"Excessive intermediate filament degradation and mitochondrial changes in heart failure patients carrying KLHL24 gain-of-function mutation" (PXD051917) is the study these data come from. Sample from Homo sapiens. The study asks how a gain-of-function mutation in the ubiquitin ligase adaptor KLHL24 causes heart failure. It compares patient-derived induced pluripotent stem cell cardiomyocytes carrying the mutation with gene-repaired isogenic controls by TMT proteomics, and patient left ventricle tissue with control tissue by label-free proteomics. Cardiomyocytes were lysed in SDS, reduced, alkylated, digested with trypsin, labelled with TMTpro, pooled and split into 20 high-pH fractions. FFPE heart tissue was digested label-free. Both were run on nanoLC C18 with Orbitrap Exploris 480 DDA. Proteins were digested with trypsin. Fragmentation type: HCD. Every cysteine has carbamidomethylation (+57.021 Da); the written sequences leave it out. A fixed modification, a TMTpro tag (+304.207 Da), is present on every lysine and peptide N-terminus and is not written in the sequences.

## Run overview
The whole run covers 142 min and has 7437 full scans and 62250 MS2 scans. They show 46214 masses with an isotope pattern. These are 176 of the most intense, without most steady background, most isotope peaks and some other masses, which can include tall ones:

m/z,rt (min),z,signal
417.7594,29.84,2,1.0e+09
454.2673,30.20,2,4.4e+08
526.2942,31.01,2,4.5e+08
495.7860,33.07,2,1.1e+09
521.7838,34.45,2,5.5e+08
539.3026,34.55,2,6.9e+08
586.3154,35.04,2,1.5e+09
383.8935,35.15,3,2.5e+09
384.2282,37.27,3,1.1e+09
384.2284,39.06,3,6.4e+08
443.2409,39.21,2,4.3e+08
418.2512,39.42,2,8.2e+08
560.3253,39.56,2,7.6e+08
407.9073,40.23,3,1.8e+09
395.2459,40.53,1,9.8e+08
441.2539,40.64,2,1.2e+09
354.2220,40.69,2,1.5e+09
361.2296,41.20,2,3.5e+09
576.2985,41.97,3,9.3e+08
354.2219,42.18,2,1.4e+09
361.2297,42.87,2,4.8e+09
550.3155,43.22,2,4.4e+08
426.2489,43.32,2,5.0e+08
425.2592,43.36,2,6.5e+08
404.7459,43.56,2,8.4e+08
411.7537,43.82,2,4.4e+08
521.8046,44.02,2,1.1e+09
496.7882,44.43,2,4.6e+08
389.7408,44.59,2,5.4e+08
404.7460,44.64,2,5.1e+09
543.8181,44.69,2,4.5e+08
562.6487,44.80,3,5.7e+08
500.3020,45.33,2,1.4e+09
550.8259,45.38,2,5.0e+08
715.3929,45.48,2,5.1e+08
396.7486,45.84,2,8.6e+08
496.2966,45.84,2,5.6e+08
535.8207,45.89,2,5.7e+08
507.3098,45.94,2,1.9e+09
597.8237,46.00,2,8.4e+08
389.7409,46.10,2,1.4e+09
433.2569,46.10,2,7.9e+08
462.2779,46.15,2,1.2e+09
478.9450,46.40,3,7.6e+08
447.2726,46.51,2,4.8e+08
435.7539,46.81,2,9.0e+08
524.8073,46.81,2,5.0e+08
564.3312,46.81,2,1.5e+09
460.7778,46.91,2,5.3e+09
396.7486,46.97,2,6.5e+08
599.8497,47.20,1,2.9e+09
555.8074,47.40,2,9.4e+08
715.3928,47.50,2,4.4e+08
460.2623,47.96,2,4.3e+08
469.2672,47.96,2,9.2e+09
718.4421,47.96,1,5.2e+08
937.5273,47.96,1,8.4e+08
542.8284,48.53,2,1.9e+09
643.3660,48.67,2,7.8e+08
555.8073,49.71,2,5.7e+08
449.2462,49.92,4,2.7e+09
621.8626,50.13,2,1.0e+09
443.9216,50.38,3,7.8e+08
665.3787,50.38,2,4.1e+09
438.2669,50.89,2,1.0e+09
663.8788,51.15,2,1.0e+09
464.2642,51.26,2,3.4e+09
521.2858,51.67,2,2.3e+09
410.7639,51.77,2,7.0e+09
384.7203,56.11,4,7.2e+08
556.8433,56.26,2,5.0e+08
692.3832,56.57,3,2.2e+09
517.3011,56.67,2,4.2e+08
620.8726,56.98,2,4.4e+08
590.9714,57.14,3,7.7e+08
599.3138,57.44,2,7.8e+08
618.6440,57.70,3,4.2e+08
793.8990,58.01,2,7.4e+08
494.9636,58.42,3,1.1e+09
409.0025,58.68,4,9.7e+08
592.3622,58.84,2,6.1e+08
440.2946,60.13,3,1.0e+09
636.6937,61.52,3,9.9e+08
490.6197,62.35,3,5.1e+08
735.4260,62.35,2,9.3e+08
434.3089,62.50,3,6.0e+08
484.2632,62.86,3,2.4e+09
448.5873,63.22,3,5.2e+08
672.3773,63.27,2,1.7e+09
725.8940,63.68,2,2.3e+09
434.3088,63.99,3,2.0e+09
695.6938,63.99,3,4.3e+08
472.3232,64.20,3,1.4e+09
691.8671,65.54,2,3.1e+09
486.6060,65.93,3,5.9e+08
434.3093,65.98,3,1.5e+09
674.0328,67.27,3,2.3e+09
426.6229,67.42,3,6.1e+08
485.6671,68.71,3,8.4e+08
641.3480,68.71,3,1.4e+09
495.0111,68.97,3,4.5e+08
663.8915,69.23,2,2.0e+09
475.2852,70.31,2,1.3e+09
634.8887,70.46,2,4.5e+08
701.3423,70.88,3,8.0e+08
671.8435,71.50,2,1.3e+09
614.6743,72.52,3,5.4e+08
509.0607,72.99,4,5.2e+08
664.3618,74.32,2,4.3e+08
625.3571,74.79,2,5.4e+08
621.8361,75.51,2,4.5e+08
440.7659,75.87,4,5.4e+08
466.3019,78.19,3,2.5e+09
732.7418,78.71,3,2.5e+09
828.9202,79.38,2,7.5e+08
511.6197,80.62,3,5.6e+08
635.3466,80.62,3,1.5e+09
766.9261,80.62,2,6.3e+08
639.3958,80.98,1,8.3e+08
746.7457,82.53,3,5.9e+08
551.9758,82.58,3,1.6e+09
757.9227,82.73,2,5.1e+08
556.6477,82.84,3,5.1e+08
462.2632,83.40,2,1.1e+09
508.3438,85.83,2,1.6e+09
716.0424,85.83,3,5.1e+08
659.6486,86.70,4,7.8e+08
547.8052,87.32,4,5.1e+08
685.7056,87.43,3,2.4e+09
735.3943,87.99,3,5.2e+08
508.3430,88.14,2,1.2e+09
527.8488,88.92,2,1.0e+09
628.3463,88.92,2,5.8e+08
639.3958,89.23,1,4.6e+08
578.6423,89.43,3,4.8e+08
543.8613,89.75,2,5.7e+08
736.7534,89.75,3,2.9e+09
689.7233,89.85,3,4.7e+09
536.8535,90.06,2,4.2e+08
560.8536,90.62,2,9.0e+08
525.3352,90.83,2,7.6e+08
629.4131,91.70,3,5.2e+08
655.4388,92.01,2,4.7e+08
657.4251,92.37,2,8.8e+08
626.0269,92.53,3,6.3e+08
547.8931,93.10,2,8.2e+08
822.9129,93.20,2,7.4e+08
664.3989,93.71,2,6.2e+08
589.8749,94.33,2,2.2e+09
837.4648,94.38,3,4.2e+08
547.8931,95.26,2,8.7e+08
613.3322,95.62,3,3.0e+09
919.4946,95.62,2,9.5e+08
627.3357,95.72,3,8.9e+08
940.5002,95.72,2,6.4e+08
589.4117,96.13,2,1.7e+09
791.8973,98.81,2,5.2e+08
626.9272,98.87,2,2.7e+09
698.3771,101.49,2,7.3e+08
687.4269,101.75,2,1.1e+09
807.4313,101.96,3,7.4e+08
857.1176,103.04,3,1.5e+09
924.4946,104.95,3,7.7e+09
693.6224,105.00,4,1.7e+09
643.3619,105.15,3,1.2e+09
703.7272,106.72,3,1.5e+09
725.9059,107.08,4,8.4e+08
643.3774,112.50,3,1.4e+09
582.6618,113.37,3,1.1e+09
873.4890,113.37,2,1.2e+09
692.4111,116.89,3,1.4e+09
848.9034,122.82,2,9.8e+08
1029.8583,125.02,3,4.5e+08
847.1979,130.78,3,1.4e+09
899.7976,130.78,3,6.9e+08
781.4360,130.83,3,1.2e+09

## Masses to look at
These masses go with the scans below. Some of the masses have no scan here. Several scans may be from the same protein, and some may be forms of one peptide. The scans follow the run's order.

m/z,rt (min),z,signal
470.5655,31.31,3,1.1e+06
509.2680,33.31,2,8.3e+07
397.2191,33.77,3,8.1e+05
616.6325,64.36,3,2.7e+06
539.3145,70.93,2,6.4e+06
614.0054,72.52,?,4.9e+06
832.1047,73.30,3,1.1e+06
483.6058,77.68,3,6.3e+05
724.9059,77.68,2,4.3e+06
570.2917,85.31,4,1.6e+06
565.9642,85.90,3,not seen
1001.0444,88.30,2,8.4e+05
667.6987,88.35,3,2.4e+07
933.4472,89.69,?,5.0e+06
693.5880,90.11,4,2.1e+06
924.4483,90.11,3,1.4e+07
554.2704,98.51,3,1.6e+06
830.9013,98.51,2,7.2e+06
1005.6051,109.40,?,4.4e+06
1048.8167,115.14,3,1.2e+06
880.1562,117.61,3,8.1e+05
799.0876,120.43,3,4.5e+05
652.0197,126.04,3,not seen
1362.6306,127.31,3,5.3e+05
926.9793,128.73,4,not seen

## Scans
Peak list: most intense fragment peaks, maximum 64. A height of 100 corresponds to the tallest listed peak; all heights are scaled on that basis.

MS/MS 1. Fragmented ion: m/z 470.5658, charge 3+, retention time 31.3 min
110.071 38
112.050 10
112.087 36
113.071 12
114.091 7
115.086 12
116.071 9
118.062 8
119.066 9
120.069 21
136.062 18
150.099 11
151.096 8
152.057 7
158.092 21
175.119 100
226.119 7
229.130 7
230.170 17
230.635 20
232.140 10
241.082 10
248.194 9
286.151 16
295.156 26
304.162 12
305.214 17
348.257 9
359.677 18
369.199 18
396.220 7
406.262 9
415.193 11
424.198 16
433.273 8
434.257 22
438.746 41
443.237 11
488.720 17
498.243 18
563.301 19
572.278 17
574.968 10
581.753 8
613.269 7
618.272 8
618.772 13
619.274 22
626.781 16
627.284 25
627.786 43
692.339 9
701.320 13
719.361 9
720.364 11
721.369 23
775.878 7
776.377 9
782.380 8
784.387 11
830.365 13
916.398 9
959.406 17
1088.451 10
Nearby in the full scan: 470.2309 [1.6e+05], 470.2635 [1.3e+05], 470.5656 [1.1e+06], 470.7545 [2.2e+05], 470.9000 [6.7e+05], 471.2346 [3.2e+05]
Call: EEEEERER
Est. probability: 0.99
Source protein: Pre-mRNA-processing factor 40 homolog B (PRPF40B, Q6NWY9)
Identified fragments: y1 175.119 | y2 304.162 | y3^2 230.635 | y4^2 295.156 | y5^2 359.677 | y6^2 424.198 | y7^2 488.720 | b1 434.257 | b2 563.301 | b3 692.339 | y1-NH3 158.092 | y2-H2O 286.151 | y3-NH3 443.237 | y4-NH3 572.278 | y5-NH3 701.320 | y6-NH3 830.365 | y6-H2O^2 415.193 | y7-NH3 959.406 | a1 406.262 | imm R-NH3 112.087 | tag ion 305.214

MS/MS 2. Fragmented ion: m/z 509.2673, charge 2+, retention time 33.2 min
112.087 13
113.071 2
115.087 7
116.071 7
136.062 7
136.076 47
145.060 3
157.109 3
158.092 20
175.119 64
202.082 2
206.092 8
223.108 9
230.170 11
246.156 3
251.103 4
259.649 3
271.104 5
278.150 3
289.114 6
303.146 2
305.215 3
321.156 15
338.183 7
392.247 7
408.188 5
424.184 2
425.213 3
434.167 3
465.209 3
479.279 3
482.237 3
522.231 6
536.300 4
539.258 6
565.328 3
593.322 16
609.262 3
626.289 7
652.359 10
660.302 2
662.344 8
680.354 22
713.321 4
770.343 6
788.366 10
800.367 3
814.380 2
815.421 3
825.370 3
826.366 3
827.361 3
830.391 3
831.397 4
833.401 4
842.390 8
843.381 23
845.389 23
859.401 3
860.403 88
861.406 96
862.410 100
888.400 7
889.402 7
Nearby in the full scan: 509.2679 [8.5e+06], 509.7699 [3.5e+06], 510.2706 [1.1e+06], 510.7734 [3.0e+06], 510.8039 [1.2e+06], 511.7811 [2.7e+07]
Call: SSGGSYR
Est. probability: 0.99
Source protein: Cold-inducible RNA-binding protein (CIRBP, Q14011)
Identified fragments: y1 175.119 | y2 338.183 | y3 425.213 | y4 482.237 | y5 539.258 | y6 626.289 | b1 392.247 | b2 479.279 | b3 536.300 | b4 593.322 | b5 680.354 | y1-H2O 157.109 | y1-NH3 158.092 | y2-NH3 321.156 | y3-NH3 408.188 | y4-NH3 465.209 | y5-NH3 522.231 | y6-NH3 609.262 | b5-H2O 662.344 | a4 565.328 | a5 652.359 | internal SGG 202.082 | internal SGGS 289.114 | imm R-NH3 112.087 | imm Y 136.076 | tag ion 305.215

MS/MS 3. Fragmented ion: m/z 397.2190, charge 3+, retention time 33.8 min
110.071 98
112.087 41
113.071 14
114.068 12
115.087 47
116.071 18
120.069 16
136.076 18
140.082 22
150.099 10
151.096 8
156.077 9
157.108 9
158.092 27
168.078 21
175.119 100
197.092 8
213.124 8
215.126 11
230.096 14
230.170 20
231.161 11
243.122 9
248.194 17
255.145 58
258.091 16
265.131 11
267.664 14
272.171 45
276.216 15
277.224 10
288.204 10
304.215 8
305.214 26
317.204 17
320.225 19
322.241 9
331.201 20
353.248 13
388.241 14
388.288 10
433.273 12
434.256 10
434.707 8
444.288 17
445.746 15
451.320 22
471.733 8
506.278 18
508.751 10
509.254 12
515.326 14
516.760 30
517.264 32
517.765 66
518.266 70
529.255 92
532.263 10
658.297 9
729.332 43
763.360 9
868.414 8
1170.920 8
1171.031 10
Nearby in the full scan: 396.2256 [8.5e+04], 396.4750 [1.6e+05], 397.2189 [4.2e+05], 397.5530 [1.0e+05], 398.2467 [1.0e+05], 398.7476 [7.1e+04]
Call: RAEPCPR
Est. probability: 0.99
Source protein: SH3 domain-binding protein 2 (SH3BP2, P78314)
Identified fragments: y1 175.119 | y2 272.171 | y4 529.255 | y4^2 265.131 | y5 658.297 | y6 729.332 | b1^2 231.161 | b3^2 331.201 | y1-H2O 157.108 | y1-NH3 158.092 | y2-NH3 255.145 | b2-NH3 515.326 | imm R-NH3 112.087 | tag ion 305.214

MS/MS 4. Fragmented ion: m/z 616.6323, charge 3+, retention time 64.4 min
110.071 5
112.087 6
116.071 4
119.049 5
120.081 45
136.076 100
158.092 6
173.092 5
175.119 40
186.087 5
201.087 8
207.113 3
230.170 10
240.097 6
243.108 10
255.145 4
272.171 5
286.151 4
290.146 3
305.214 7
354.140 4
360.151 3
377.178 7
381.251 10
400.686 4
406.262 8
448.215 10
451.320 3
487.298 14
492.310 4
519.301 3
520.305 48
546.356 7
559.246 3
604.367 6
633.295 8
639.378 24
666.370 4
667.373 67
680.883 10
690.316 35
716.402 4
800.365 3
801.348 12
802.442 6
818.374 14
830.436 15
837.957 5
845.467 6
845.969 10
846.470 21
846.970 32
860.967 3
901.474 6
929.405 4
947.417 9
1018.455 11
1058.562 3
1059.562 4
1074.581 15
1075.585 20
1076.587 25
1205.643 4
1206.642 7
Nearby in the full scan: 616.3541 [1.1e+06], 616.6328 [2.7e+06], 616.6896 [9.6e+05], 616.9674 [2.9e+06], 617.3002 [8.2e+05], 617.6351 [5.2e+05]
Call: TNFYAEQGGQASDR
Est. probability: 0.99
Source protein: Alanine--tRNA ligase, mitochondrial (AARS2, Q5JTZ9)
Identified fragments: y1 175.119 | y2 290.146 | y3 377.178 | y4 448.215 | y6 633.295 | y7 690.316 | y8 818.374 | y9 947.417 | y10 1018.455 | b1 406.262 | b2 520.305 | b3 667.373 | b4 830.436 | b5 901.474 | y1-NH3 158.092 | y3-NH3 360.151 | y5-NH3 559.246 | y8-H2O 800.365 | y8-NH3 801.348 | y8-H2O^2 400.686 | y9-H2O 929.405 | a2 492.310 | a3 639.378 | a4 802.442 | internal AE-CO 173.092 | internal QG 186.087 | internal AE 201.087 | internal QGG 243.108 | imm R-NH3 112.087 | imm F 120.081 | imm Y 136.076 | tag ion 305.214

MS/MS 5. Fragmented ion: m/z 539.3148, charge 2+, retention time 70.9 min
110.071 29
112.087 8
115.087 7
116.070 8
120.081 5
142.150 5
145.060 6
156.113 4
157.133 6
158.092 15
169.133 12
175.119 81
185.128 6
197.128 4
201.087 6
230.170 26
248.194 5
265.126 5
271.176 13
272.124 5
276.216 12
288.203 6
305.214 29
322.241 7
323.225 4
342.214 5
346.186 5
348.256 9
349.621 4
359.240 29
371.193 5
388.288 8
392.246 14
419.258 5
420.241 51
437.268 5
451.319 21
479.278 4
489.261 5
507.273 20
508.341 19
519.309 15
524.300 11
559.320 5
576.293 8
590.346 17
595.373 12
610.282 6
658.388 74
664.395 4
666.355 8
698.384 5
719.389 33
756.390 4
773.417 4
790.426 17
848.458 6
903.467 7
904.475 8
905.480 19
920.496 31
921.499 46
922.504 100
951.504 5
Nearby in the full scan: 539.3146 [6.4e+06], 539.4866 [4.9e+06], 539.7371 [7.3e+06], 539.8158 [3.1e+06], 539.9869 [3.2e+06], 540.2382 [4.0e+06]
Call: DVAEALR
Est. probability: 0.99
Source protein: Alanine--tRNA ligase, mitochondrial (AARS2, Q5JTZ9) (or a close relative)
Identified fragments: y1 175.119 | y2 288.203 | y3 359.240 | y5 559.320 | y6 658.388 | b1 420.241 | b2 519.309 | b3 590.346 | b4 719.389 | b5 790.426 | y1-NH3 158.092 | y2-NH3 271.176 | y3-NH3 342.214 | a1 392.246 | internal AEA 272.124 | internal VAEA 371.193 | imm R-NH3 112.087 | tag ion 305.214

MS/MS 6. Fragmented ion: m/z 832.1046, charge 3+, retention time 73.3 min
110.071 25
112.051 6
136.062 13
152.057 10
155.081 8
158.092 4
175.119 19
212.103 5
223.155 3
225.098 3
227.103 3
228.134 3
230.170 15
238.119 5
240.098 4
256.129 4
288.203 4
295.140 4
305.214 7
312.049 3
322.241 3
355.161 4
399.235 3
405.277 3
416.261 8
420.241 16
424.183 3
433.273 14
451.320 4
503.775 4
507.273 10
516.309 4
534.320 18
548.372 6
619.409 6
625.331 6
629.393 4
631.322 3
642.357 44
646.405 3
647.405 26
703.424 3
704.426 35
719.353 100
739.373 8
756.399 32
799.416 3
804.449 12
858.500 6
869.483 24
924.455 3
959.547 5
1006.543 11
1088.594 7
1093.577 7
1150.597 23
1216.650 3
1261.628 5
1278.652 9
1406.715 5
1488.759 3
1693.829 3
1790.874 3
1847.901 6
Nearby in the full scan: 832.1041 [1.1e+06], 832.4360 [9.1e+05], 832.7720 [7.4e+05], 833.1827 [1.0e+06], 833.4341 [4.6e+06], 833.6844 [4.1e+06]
Call: QTLGPGTEQQGSHLNPEQLR
Est. probability: 0.99
Source protein: Alanine--tRNA ligase, mitochondrial (AARS2, Q5JTZ9)
Identified fragments: y1 175.119 | y2 288.203 | y3 416.261 | y5 642.357 | y6 756.399 | y7 869.483 | y8 1006.543 | y8^2 503.775 | y9 1093.577 | y10 1150.597 | y11 1278.652 | y12 1406.715 | y15 1693.829 | y16 1790.874 | y17 1847.901 | y17^2 924.455 | b1 433.273 | b2 534.320 | b3 647.405 | b4 704.426 | b6 858.500 | b7 959.547 | b8 1088.594 | b9 1216.650 | b12 1488.759 | y1-NH3 158.092 | y3-NH3 399.235 | y5-NH3 625.331 | y6-NH3 739.373 | y11-NH3 1261.628 | y11-NH3^2 631.322 | b2-H2O 516.309 | b3-H2O 629.393 | a1 405.277 | a3 619.409 | internal GP 155.081 | internal NP 212.103 | internal SH 225.098 | internal PE 227.103 | internal LN 228.134 | internal PGT-H2O 238.119 | internal PGT 256.129 | internal PEQ 355.161 | imm H 110.071 | tag ion 305.214

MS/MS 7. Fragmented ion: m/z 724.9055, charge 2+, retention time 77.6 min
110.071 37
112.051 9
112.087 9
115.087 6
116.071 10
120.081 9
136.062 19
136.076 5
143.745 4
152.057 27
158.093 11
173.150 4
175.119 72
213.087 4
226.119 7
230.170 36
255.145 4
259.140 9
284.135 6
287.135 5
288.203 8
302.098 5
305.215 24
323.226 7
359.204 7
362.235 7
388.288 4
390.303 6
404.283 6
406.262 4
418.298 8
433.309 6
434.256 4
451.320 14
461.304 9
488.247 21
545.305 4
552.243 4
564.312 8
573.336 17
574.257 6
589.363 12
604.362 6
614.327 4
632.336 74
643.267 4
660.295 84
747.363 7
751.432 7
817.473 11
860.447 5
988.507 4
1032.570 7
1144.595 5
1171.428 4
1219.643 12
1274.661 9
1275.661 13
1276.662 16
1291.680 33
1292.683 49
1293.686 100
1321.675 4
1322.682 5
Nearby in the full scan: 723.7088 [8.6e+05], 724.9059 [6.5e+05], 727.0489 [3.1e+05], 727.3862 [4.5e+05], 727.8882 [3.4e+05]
Call: GVQLDSAGLER
Est. probability: 0.99
Source protein: Alanine--tRNA ligase, mitochondrial (AARS2, Q5JTZ9)
Identified fragments: y1 175.119 | y5 545.305 | y6 632.336 | y7 747.363 | y8 860.447 | y9 988.507 | b1 362.235 | b2 461.304 | b3 589.363 | b5 817.473 | b8 1032.570 | y1-NH3 158.093 | y2-NH3 287.135 | y6-H2O 614.327 | a2 433.309 | imm R-NH3 112.087 | tag ion 305.215

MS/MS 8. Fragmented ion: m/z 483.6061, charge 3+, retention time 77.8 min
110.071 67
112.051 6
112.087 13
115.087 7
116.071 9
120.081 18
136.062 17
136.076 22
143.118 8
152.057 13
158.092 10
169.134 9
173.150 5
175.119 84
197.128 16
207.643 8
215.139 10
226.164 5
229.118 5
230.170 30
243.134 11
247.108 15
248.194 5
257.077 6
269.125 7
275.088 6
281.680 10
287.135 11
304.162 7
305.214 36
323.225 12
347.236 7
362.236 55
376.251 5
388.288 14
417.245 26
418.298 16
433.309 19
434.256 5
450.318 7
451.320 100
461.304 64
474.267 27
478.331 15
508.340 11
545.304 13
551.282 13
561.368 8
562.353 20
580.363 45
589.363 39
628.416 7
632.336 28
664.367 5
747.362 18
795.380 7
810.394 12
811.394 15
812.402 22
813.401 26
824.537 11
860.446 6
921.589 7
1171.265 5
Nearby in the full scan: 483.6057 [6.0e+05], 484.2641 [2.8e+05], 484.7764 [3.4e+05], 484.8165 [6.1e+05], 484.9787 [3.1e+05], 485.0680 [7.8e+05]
The same neutral mass as scan 7, at another charge and at about the same time. The peaks in common include scan 7's b1, b2, b3, y1, y5, y6, y7 and y8.
Call: GVQLDSAGLER
Est. probability: 0.99
Source protein: Alanine--tRNA ligase, mitochondrial (AARS2, Q5JTZ9)
Identified fragments: y1 175.119 | y2 304.162 | y3 417.245 | y4 474.267 | y5 545.304 | y6 632.336 | y7 747.362 | y8 860.446 | b1 362.236 | b2 461.304 | b3 589.363 | y1-NH3 158.092 | y2-NH3 287.135 | a2 433.309 | a3 561.368 | imm R-NH3 112.087 | tag ion 305.214

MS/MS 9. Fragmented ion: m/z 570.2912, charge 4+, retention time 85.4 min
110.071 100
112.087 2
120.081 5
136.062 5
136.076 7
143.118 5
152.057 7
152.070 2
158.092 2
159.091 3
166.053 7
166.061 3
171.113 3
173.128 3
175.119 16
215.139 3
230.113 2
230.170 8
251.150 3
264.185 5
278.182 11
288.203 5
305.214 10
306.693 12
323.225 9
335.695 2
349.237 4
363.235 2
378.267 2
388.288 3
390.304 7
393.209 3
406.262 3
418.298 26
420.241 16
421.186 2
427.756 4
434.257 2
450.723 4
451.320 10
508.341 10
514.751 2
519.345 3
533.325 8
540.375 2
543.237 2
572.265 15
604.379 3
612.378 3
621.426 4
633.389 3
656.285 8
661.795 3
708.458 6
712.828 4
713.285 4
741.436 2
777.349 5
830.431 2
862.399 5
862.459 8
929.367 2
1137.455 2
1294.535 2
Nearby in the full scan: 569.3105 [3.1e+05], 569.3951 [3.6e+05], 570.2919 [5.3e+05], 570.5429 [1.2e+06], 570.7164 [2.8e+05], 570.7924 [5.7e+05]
Call: LHGIEIPERTDYEMDR
Est. probability: 0.99
Source protein: Iron-sulfur cluster co-chaperone protein HscB (HSCB, Q8IWL3)
Identified fragments: y1 175.119 | y3 421.186 | y5 713.285 | y7 929.367 | y8^2 543.237 | y10^2 656.285 | y11^2 712.828 | y12^2 777.349 | y14^2 862.399 | b1 418.298 | b2^2 278.182 | b3 612.378 | b3^2 306.693 | b4^2 363.235 | b5^2 427.756 | y1-NH3 158.092 | y10-NH3 1294.535 | a1 390.304 | internal GI-CO 143.118 | internal GI 171.113 | imm H 110.071 | imm R-NH3 112.087 | imm Y 136.076 | tag ion 305.214

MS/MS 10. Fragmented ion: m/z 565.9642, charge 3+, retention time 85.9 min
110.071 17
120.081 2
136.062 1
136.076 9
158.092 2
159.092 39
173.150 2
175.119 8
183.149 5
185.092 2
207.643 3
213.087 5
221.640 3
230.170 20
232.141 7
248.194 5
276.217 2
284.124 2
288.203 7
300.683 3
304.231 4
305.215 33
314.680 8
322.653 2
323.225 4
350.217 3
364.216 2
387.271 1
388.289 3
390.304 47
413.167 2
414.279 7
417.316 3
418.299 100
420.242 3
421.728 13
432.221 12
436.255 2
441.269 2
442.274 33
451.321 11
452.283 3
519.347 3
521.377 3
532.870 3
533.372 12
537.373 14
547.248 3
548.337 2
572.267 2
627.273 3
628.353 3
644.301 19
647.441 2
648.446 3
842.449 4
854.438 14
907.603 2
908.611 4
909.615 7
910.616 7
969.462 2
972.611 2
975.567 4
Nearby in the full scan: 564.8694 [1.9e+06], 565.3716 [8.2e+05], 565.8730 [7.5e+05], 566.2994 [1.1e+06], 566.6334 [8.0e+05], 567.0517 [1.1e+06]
Call: HWVDPLPDAEGR
Est. probability: 0.99
Source protein: ATP-dependent RNA helicase DHX8 (DHX8, Q14562)
Identified fragments: y1 175.119 | y2 232.141 | y4 432.221 | y5 547.248 | y6 644.301 | y6^2 322.653 | y8 854.438 | y9 969.462 | b1 442.274 | b1^2 221.640 | b2 628.353 | b2^2 314.680 | b3^2 364.216 | b4 842.449 | b4^2 421.728 | y1-NH3 158.092 | y6-NH3 627.273 | a1 414.279 | internal PDA 284.124 | internal PDAE 413.167 | imm H 110.071 | imm W 159.092 | tag ion 305.215

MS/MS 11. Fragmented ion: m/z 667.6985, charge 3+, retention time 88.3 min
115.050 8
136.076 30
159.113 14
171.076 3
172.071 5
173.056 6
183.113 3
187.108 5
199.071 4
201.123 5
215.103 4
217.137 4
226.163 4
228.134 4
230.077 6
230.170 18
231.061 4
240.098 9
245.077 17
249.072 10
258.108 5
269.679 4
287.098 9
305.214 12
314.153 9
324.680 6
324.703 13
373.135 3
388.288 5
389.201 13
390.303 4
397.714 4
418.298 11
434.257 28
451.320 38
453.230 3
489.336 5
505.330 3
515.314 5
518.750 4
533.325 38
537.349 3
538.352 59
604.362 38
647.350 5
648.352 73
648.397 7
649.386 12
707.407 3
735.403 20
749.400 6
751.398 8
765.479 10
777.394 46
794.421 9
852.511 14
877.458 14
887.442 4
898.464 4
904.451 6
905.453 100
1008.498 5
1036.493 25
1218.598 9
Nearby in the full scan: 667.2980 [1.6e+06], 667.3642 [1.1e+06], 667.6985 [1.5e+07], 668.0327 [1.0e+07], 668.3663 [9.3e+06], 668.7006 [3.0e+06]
Call: EVDEQMLSVQSK
Est. probability: 0.99
Source protein: Tubulin beta-4A chain (TUBB4A, P04350)
Identified fragments: y1 451.320 | y1^2 226.163 | y2 538.352 | y2^2 269.679 | y4 765.479 | y5 852.511 | b1 434.257 | b2 533.325 | b3 648.352 | b4 777.394 | b5 905.453 | b6 1036.493 | y3-H2O 648.397 | y3-NH3 649.386 | y3-H2O^2 324.703 | b2-H2O 515.314 | b5-H2O 887.442 | b8-H2O 1218.598 | a2 505.330 | a4 749.400 | a5 877.458 | a6 1008.498 | internal SV-CO 159.113 | internal LS-H2O 183.113 | internal SV 187.108 | internal LS 201.123 | internal VD 215.103 | internal VQ 228.134 | internal EQ-H2O 240.098 | internal DE 245.077 | internal EQ 258.108 | internal DEQ 373.135 | tag ion 305.214

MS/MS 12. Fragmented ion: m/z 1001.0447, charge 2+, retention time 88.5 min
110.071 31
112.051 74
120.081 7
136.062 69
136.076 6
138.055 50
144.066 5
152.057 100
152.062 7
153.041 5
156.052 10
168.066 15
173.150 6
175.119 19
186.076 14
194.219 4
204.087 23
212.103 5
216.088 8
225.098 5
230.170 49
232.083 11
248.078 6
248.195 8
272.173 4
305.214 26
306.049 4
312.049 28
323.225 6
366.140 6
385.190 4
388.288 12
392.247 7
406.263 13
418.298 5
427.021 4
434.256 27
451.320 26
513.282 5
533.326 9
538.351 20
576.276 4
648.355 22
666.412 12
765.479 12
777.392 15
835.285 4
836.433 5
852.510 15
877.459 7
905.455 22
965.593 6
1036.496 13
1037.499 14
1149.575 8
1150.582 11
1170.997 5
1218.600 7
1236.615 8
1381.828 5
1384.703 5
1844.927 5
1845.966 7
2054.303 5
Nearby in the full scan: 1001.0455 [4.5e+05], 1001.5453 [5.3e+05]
Same neutral mass as scan 11, at another charge and at about the same time. Recurring here: scan 11's b3, b4, b5, b6, y1, y2, y4 and y5.
Call: EVDEQMLSVQSK
Est. probability: 0.99
Source protein: Tubulin beta-4A chain (TUBB4A, P04350)
Identified fragments: y1 451.320 | y2 538.351 | y3 666.412 | y4 765.479 | y5 852.510 | y6 965.593 | b1 434.256 | b2 533.326 | b3 648.355 | b4 777.392 | b5 905.455 | b6 1036.496 | b7 1149.575 | b8 1236.615 | b8-H2O 1218.600 | a1 406.263 | a5 877.459 | tag ion 305.214 | b6 M+1 1037.499 | b7 M+1 1150.582

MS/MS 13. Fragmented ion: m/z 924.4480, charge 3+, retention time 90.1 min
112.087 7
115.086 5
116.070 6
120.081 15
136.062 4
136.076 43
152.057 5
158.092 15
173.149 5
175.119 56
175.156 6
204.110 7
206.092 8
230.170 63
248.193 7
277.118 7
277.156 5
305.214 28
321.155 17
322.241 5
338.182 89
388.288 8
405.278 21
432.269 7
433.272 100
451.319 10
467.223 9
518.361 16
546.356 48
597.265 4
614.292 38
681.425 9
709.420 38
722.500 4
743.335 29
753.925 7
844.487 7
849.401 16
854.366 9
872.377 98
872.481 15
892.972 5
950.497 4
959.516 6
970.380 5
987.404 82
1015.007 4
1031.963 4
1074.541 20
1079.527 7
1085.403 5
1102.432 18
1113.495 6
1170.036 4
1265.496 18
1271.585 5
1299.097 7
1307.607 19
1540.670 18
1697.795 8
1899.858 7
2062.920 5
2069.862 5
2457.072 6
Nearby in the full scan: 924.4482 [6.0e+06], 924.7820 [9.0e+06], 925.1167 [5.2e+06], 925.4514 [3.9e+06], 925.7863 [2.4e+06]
Call: QIYYSDKYDDEEFEYR
Est. probability: 0.99
Source protein: Cyclin-dependent kinases regulatory subunit 1 (CKS1B, P61024)
Identified fragments: y1 175.119 | y2 338.182 | y3 467.223 | y4 614.292 | y5 743.335 | y6 872.377 | y7 987.404 | y8 1102.432 | y9 1265.496 | y10 1697.795 | y10^2 849.401 | y12 1899.858 | y13 2062.920 | y13^2 1031.963 | y14^2 1113.495 | y15^2 1170.036 | b1 433.272 | b2 546.356 | b3 709.420 | b4 872.481 | b5 959.516 | b6 1074.541 | b7^2 753.925 | b9^2 892.972 | b11^2 1015.007 | b12^2 1079.527 | y1-NH3 158.092 | y2-NH3 321.155 | y4-NH3 597.265 | y6-H2O 854.366 | y7-NH3 970.380 | y8-NH3 1085.403 | a1 405.278 | a2 518.361 | a3 681.425 | a4 844.487 | internal EF 277.118 | internal IY 277.156 | imm R-NH3 112.087 | imm F 120.081 | imm Y 136.076 | tag ion 305.214

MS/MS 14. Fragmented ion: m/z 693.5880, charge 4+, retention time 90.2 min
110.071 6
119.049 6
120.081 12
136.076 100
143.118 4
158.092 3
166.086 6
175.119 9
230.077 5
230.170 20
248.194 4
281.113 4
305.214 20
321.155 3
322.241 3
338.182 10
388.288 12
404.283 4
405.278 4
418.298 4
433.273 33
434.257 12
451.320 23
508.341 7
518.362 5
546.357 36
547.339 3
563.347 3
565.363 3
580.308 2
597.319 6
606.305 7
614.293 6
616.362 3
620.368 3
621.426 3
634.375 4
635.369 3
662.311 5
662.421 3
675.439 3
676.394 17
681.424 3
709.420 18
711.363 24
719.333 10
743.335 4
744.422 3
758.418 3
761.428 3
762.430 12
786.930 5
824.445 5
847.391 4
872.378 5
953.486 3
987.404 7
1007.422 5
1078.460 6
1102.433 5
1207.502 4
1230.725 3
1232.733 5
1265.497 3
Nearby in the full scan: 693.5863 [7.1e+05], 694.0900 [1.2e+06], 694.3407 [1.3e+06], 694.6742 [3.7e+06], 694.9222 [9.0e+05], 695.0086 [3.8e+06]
Same neutral mass as scan 13, in a different charge state and at about the same time. Recurring here: scan 13's y1, y2, y4, y5, y6, y7, y8 and y9.
Call: QIYYSDKYDDEEFEYR
Est. probability: 0.99
Source protein: Cyclin-dependent kinases regulatory subunit 1 (CKS1B, P61024)
Identified fragments: y1 175.119 | y2 338.182 | y4 614.293 | y5 743.335 | y6 872.378 | y7 987.404 | y8 1102.433 | y9 1265.497 | b1 433.273 | b2 546.357 | b3 709.420 | y1-NH3 158.092 | y2-NH3 321.155 | a1 405.278 | a2 518.362 | a3 681.424 | internal SDK 635.369 | imm F 120.081 | imm Y 136.076 | tag ion 305.214

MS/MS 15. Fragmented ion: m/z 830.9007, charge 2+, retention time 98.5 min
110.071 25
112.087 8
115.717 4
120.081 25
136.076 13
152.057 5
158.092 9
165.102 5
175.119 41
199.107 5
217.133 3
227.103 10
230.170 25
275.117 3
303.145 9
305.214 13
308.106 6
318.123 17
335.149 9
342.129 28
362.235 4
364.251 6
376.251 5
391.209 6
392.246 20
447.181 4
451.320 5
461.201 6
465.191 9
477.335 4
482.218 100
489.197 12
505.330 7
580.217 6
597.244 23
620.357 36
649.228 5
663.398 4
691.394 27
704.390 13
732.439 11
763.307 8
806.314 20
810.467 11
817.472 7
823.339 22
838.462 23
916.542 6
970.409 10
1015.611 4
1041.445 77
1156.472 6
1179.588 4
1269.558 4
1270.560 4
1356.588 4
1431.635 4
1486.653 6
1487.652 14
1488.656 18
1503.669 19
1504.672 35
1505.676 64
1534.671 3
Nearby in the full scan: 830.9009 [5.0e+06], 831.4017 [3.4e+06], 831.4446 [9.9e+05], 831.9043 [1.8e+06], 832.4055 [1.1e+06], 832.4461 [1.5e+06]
Call: SLDAFPEDFCR
Est. probability: 0.99
Source protein: N-terminal kinase-like protein (SCYL1, Q96KG9)
Identified fragments: y1 175.119 | y2 335.149 | y3 482.218 | y4 597.244 | y6 823.339 | y7 970.409 | y8 1041.445 | y9 1156.472 | y10 1269.558 | b1 392.246 | b2 505.330 | b3 620.357 | b4 691.394 | b5 838.462 | b8 1179.588 | y1-NH3 158.092 | y2-NH3 318.123 | y3-NH3 465.191 | y4-NH3 580.217 | y6-NH3 806.314 | a1 364.251 | a2 477.335 | a4 663.398 | a5 810.467 | internal PE-CO 199.107 | internal PE 227.103 | internal FC 308.106 | internal PED 342.129 | internal FPED 489.197 | internal PEDFC 649.228 | imm R-NH3 112.087 | imm F 120.081 | tag ion 305.214 | y10 M+1 1270.560

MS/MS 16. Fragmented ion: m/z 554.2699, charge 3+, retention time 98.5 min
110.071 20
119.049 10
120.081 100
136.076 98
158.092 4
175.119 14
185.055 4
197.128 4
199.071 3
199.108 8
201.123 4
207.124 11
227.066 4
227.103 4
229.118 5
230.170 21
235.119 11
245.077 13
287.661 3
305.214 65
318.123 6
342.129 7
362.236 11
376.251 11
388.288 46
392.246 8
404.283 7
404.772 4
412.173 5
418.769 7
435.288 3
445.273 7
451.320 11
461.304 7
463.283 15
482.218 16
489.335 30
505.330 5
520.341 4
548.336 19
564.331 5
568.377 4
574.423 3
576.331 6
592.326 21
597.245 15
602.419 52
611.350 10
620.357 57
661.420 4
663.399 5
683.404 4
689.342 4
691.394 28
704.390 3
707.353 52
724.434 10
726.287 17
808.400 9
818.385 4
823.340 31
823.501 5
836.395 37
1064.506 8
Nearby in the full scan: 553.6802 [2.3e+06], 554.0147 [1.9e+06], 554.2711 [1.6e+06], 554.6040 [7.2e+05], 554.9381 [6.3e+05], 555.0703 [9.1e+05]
The same neutral mass as scan 15, at another charge and at about the same time. Shared peaks include scan 15's b1, b2, b3, b4, y1, y3, y4 and y6.
Call: SLDAFPEDFCR
Est. probability: 0.99
Source protein: N-terminal kinase-like protein (SCYL1, Q96KG9)
Identified fragments: y1 175.119 | y3 482.218 | y4 597.245 | y5 726.287 | y6 823.340 | y6^2 412.173 | b1 392.246 | b2 505.330 | b3 620.357 | b4 691.394 | y1-NH3 158.092 | y2-NH3 318.123 | a4 663.399 | internal PED 342.129 | imm F 120.081 | tag ion 305.214

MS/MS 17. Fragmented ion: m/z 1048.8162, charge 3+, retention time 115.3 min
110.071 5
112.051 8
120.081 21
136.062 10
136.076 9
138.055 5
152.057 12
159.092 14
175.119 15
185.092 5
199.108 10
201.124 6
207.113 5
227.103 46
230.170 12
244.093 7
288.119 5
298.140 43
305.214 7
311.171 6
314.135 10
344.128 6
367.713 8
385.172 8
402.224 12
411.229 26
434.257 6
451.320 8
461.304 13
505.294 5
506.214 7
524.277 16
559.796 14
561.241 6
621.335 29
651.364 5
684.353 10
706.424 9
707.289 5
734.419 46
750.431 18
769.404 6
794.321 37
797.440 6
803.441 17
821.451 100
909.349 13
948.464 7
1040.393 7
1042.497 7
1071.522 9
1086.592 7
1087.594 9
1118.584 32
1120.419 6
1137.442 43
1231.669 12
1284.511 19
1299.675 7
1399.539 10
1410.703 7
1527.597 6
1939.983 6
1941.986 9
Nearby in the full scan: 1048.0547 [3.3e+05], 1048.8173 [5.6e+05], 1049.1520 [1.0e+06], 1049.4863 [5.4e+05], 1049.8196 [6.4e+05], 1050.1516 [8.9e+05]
Call: GVCISPEAIVTADGADFPMDSSNGNCR
Est. probability: 0.99
Source protein: Secreted frizzled-related protein 3 (FRZB, Q92765)
Identified fragments: y1 175.119 | y4 506.214 | y6 707.289 | y7 794.321 | y8 909.349 | y9 1040.393 | y10 1137.442 | y11 1284.511 | y12 1399.539 | y14 1527.597 | b2 461.304 | b3 621.335 | b4 734.419 | b5 821.451 | b8 1118.584 | b9 1231.669 | y10-NH3 1120.419 | b5-H2O 803.441 | a4 706.424 | internal SP 185.092 | internal PE-CO 199.108 | internal IS 201.124 | internal PE 227.103 | internal ADG 244.093 | internal TAD 288.119 | internal PEA 298.140 | internal SPE 314.135 | internal PMD 344.128 | internal SPEA 385.172 | imm F 120.081 | tag ion 305.214

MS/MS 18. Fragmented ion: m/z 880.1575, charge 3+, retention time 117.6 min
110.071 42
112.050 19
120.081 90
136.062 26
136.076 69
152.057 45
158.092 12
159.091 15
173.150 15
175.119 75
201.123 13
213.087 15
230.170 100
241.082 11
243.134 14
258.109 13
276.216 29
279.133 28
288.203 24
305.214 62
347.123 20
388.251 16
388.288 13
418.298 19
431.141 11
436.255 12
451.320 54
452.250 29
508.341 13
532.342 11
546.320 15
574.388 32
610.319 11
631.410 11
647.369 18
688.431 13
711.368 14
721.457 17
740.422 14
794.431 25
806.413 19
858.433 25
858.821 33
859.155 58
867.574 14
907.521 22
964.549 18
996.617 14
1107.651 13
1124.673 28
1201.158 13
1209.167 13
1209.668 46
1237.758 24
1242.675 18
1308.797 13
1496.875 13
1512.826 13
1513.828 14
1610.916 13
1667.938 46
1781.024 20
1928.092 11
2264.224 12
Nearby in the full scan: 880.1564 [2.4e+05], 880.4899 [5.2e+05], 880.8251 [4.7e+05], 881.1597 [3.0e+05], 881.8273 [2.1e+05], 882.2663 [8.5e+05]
Call: M[Oxidation]SATFIGNSTAIQELFKR
Est. probability: 0.40
Other candidates: M[Oxidation]ASTFIGNSTAIQELFKR, probability 0.25; MSSTFIGNSTAIQELFKR, probability 0.20
More than one sequence is compatible with the scan.
Source protein: Tubulin beta-4B chain (TUBB4B, P68371) (or a close relative), if the peptide is right
Identified fragments, assuming the first: y1 175.119 | y4 867.574 | y5 996.617 | y6 1124.673 | y7 1237.758 | y8 1308.797 | y10 1496.875 | y11 1610.916 | y12 1667.938 | y13 1781.024 | y14 1928.092 | y14^2 964.549 | b1 452.250 | b3 610.319 | b4 711.368 | b5 858.433 | y1-NH3 158.092 | y6-NH3 1107.651 | y10-NH3^2 740.422 | b3-CH4SO 546.320 | b4-CH4SO 647.369 | b6-CH4SO 907.521 | parent-CH4SO^3 858.821 | imm F 120.081 | tag ion 305.214 | parent-CH4SO^3 M+1 859.155

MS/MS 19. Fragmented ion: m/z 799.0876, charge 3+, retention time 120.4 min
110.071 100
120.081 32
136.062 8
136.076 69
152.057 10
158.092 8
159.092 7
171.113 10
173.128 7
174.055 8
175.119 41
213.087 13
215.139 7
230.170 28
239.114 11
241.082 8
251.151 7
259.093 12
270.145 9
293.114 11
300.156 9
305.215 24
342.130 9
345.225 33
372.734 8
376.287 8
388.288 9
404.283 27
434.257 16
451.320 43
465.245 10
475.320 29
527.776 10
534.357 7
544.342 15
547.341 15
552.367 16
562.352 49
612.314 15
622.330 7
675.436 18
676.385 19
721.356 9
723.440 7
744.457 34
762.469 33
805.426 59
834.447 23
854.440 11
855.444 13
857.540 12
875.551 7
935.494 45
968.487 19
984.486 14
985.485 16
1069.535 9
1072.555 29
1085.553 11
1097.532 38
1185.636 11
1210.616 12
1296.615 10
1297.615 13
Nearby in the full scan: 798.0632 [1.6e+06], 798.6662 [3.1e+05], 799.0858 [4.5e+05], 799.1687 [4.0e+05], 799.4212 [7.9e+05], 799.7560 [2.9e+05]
Call: EIEEYELLHTLNFDAVR
Est. probability: 0.99
Source protein: Phospholipid-transporting ATPase IG (ATP11C, Q8NB49)
Identified fragments: y1 175.119 | y3 345.225 | y6 721.356 | y7 834.447 | y8 935.494 | y9 1072.555 | y10 1185.636 | b1 434.257 | b2 547.341 | b3 676.385 | b4 805.426 | b5 968.487 | b6 1097.532 | b7 1210.616 | y1-NH3 158.092 | y9-H2O^2 527.776 | a6 1069.535 | internal AV 171.113 | internal TL 215.139 | internal HT 239.114 | internal EE-H2O 241.082 | internal LH 251.151 | internal EE 259.093 | internal EY 293.114 | imm H 110.071 | imm F 120.081 | imm Y 136.076 | tag ion 305.215

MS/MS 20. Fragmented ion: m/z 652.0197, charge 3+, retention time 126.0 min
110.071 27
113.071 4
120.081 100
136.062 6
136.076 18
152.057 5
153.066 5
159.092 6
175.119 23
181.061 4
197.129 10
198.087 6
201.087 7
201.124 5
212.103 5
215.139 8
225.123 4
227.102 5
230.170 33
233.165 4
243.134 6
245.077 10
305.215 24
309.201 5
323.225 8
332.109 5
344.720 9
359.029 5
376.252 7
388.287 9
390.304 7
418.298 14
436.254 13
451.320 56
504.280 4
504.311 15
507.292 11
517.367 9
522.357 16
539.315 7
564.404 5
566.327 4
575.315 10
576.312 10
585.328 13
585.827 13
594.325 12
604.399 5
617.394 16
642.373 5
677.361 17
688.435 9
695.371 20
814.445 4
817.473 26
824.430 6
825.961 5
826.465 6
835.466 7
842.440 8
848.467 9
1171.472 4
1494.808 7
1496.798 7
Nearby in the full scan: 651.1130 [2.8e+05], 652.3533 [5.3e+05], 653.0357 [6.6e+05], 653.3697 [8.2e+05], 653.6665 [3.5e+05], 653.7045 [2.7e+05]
Call: LVSEDEAAFLASLER
Est. probability: 0.95
Source protein: Alanine--tRNA ligase, mitochondrial (AARS2, Q5JTZ9)
Identified fragments: y1 175.119 | y4 504.280 | y5 575.315 | y7 835.466 | b1 418.298 | b2 517.367 | b3 604.399 | b5 848.467 | a1 390.304 | internal SED 332.109 | imm F 120.081 | tag ion 305.215

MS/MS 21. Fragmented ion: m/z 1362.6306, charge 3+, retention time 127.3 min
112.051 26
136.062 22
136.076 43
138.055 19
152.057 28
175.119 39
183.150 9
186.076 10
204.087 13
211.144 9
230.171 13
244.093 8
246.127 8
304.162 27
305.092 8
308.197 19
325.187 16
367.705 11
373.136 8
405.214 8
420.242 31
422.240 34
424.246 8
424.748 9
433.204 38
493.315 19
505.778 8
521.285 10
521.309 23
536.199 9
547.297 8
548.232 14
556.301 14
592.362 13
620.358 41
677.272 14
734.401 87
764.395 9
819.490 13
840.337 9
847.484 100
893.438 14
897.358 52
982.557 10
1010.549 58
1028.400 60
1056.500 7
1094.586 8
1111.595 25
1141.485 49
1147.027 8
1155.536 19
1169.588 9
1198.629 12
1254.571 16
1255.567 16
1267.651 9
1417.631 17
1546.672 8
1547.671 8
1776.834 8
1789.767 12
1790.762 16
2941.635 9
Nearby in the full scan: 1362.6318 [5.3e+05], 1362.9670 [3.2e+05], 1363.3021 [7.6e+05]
Call: DTVNLYTSSGCLCPPLNVNEEYIIMGYEDEER as its M+1 isotope
Est. probability: 0.99
Source protein: Secreted frizzled-related protein 3 (FRZB, Q92765)
Identified fragments: y1 175.119 | y2 304.162 | y3 433.204 | y4 548.232 | y5 677.272 | y6 840.337 | y7 897.358 | y8 1028.400 | y9 1141.485 | y10 1254.571 | y11 1417.631 | y12 1546.672 | y14 1789.767 | y19^2 1155.536 | b1 420.242 | b2 521.285 | b3 620.358 | b4 734.401 | b5 847.484 | b6 1010.549 | b7 1111.595 | b8 1198.629 | y19-NH3^2 1147.027 | b9-H2O 1267.651 | a3 592.362 | a5 819.490 | a6 982.557 | internal PL-CO 183.150 | internal PL 211.144 | internal NE 244.093 | internal SGC 305.092 | internal PPL 308.197 | internal PLN 325.187 | internal NEE 373.136 | internal PPLN 422.240 | internal PPLNV 521.309 | internal NEEY 536.199 | imm Y 136.076 | y10 M+1 1255.567 | y12 M+1 1547.671 | y14 M+1 1790.762

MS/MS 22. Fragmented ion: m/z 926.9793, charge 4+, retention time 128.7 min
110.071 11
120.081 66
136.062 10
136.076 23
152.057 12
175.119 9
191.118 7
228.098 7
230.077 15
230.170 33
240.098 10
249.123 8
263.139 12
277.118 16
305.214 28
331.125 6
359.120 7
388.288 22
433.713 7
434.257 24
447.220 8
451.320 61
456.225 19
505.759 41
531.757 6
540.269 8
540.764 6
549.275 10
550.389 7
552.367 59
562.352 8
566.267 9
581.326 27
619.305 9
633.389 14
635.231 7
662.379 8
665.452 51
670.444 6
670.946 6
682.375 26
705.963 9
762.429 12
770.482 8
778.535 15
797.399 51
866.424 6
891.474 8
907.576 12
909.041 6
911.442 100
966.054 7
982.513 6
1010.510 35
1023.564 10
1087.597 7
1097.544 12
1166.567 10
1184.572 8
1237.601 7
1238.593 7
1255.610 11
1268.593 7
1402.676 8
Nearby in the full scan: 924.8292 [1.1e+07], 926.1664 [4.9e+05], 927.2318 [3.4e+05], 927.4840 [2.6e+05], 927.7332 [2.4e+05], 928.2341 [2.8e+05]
Call: EFTDNVSSAFEQDDFEEAKEILTK
Est. probability: 0.99
Source protein: Iron-sulfur cluster co-chaperone protein HscB (HSCB, Q8IWL3)
Identified fragments: y1 451.320 | y2 552.367 | y3 665.452 | y4 778.535 | y5 907.576 | y6^2 670.444 | y7^2 705.963 | y8^2 770.482 | y11^2 966.054 | y12^2 1023.564 | y13^2 1087.597 | b1 434.257 | b2 581.326 | b3 682.375 | b4 797.399 | b5 911.442 | b6 1010.510 | b7 1097.544 | b8 1184.572 | b9 1255.610 | b10 1402.676 | b8-H2O 1166.567 | b9-H2O 1237.601 | b9-NH3 1238.593 | a6 982.513 | internal DN 230.077 | internal FT 249.123 | internal FE 277.118 | internal TDN 331.125 | internal QDD 359.120 | internal KE 562.352 | internal EAK 633.389 | internal EEAK 762.429 | imm F 120.081 | tag ion 305.214 | y6^2 M+1 670.946

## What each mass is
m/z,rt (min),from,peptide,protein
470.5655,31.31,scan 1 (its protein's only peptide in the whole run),EEEEERER,PRPF40B (rests on one peptide)
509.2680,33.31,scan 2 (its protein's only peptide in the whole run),SSGGSYR,CIRBP (rests on one peptide)
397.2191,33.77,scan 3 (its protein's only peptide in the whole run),RAEPCPR,SH3BP2 (rests on one peptide)
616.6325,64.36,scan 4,TNFYAEQGGQASDR,AARS2
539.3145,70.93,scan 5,DVAEALR,AARS2 (or a close relative)
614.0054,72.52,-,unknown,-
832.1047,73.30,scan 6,QTLGPGTEQQGSHLNPEQLR,AARS2
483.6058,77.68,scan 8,GVQLDSAGLER,AARS2
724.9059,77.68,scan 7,GVQLDSAGLER,AARS2
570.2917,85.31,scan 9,LHGIEIPERTDYEMDR,HSCB
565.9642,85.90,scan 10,HWVDPLPDAEGR,DHX8
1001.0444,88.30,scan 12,EVDEQMLSVQSK,TUBB4A
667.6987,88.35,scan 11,EVDEQMLSVQSK,TUBB4A
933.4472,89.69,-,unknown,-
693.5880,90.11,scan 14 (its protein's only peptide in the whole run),QIYYSDKYDDEEFEYR,CKS1B (rests on one peptide)
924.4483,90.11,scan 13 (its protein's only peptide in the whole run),QIYYSDKYDDEEFEYR,CKS1B (rests on one peptide)
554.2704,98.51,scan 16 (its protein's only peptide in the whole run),SLDAFPEDFCR,SCYL1 (rests on one peptide)
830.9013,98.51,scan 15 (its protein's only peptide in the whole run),SLDAFPEDFCR,SCYL1 (rests on one peptide)
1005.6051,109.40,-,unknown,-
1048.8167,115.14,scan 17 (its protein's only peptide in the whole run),GVCISPEAIVTADGADFPMDSSNGNCR,FRZB (rests on one peptide)
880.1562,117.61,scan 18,M[Oxidation]SATFIGNSTAIQELFKR (only a guess),"TUBB4B (or a close relative), if the peptide is right"
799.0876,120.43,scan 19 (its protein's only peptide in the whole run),EIEEYELLHTLNFDAVR,ATP11C (rests on one peptide)
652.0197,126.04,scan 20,LVSEDEAAFLASLER,AARS2
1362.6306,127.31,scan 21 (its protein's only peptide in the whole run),DTVNLYTSSGCLCPPLNVNEEYIIMGYEDEER as its M+1 isotope,FRZB (rests on one peptide)
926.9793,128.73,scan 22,EFTDNVSSAFEQDDFEEAKEILTK,HSCB

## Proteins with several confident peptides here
- Scans 4, 5, 6, 7, 8 and 20: 5 peptides of Alanine--tRNA ligase, mitochondrial (AARS2, Q5JTZ9). These scans cover residues 400-414, 461-471, 562-575, 644-663 and 813-819 of its 985 residues. 1 of the peptides could also come from a close relative.
- Scans 9 and 22: 2 peptides of Iron-sulfur cluster co-chaperone protein HscB (HSCB, Q8IWL3). These scans cover residues 144-159 and 194-217 of its 235 residues.
- Scans 17 and 21: 2 peptides of Secreted frizzled-related protein 3 (FRZB, Q92765). These scans cover residues 145-171 and 233-264 of its 325 residues.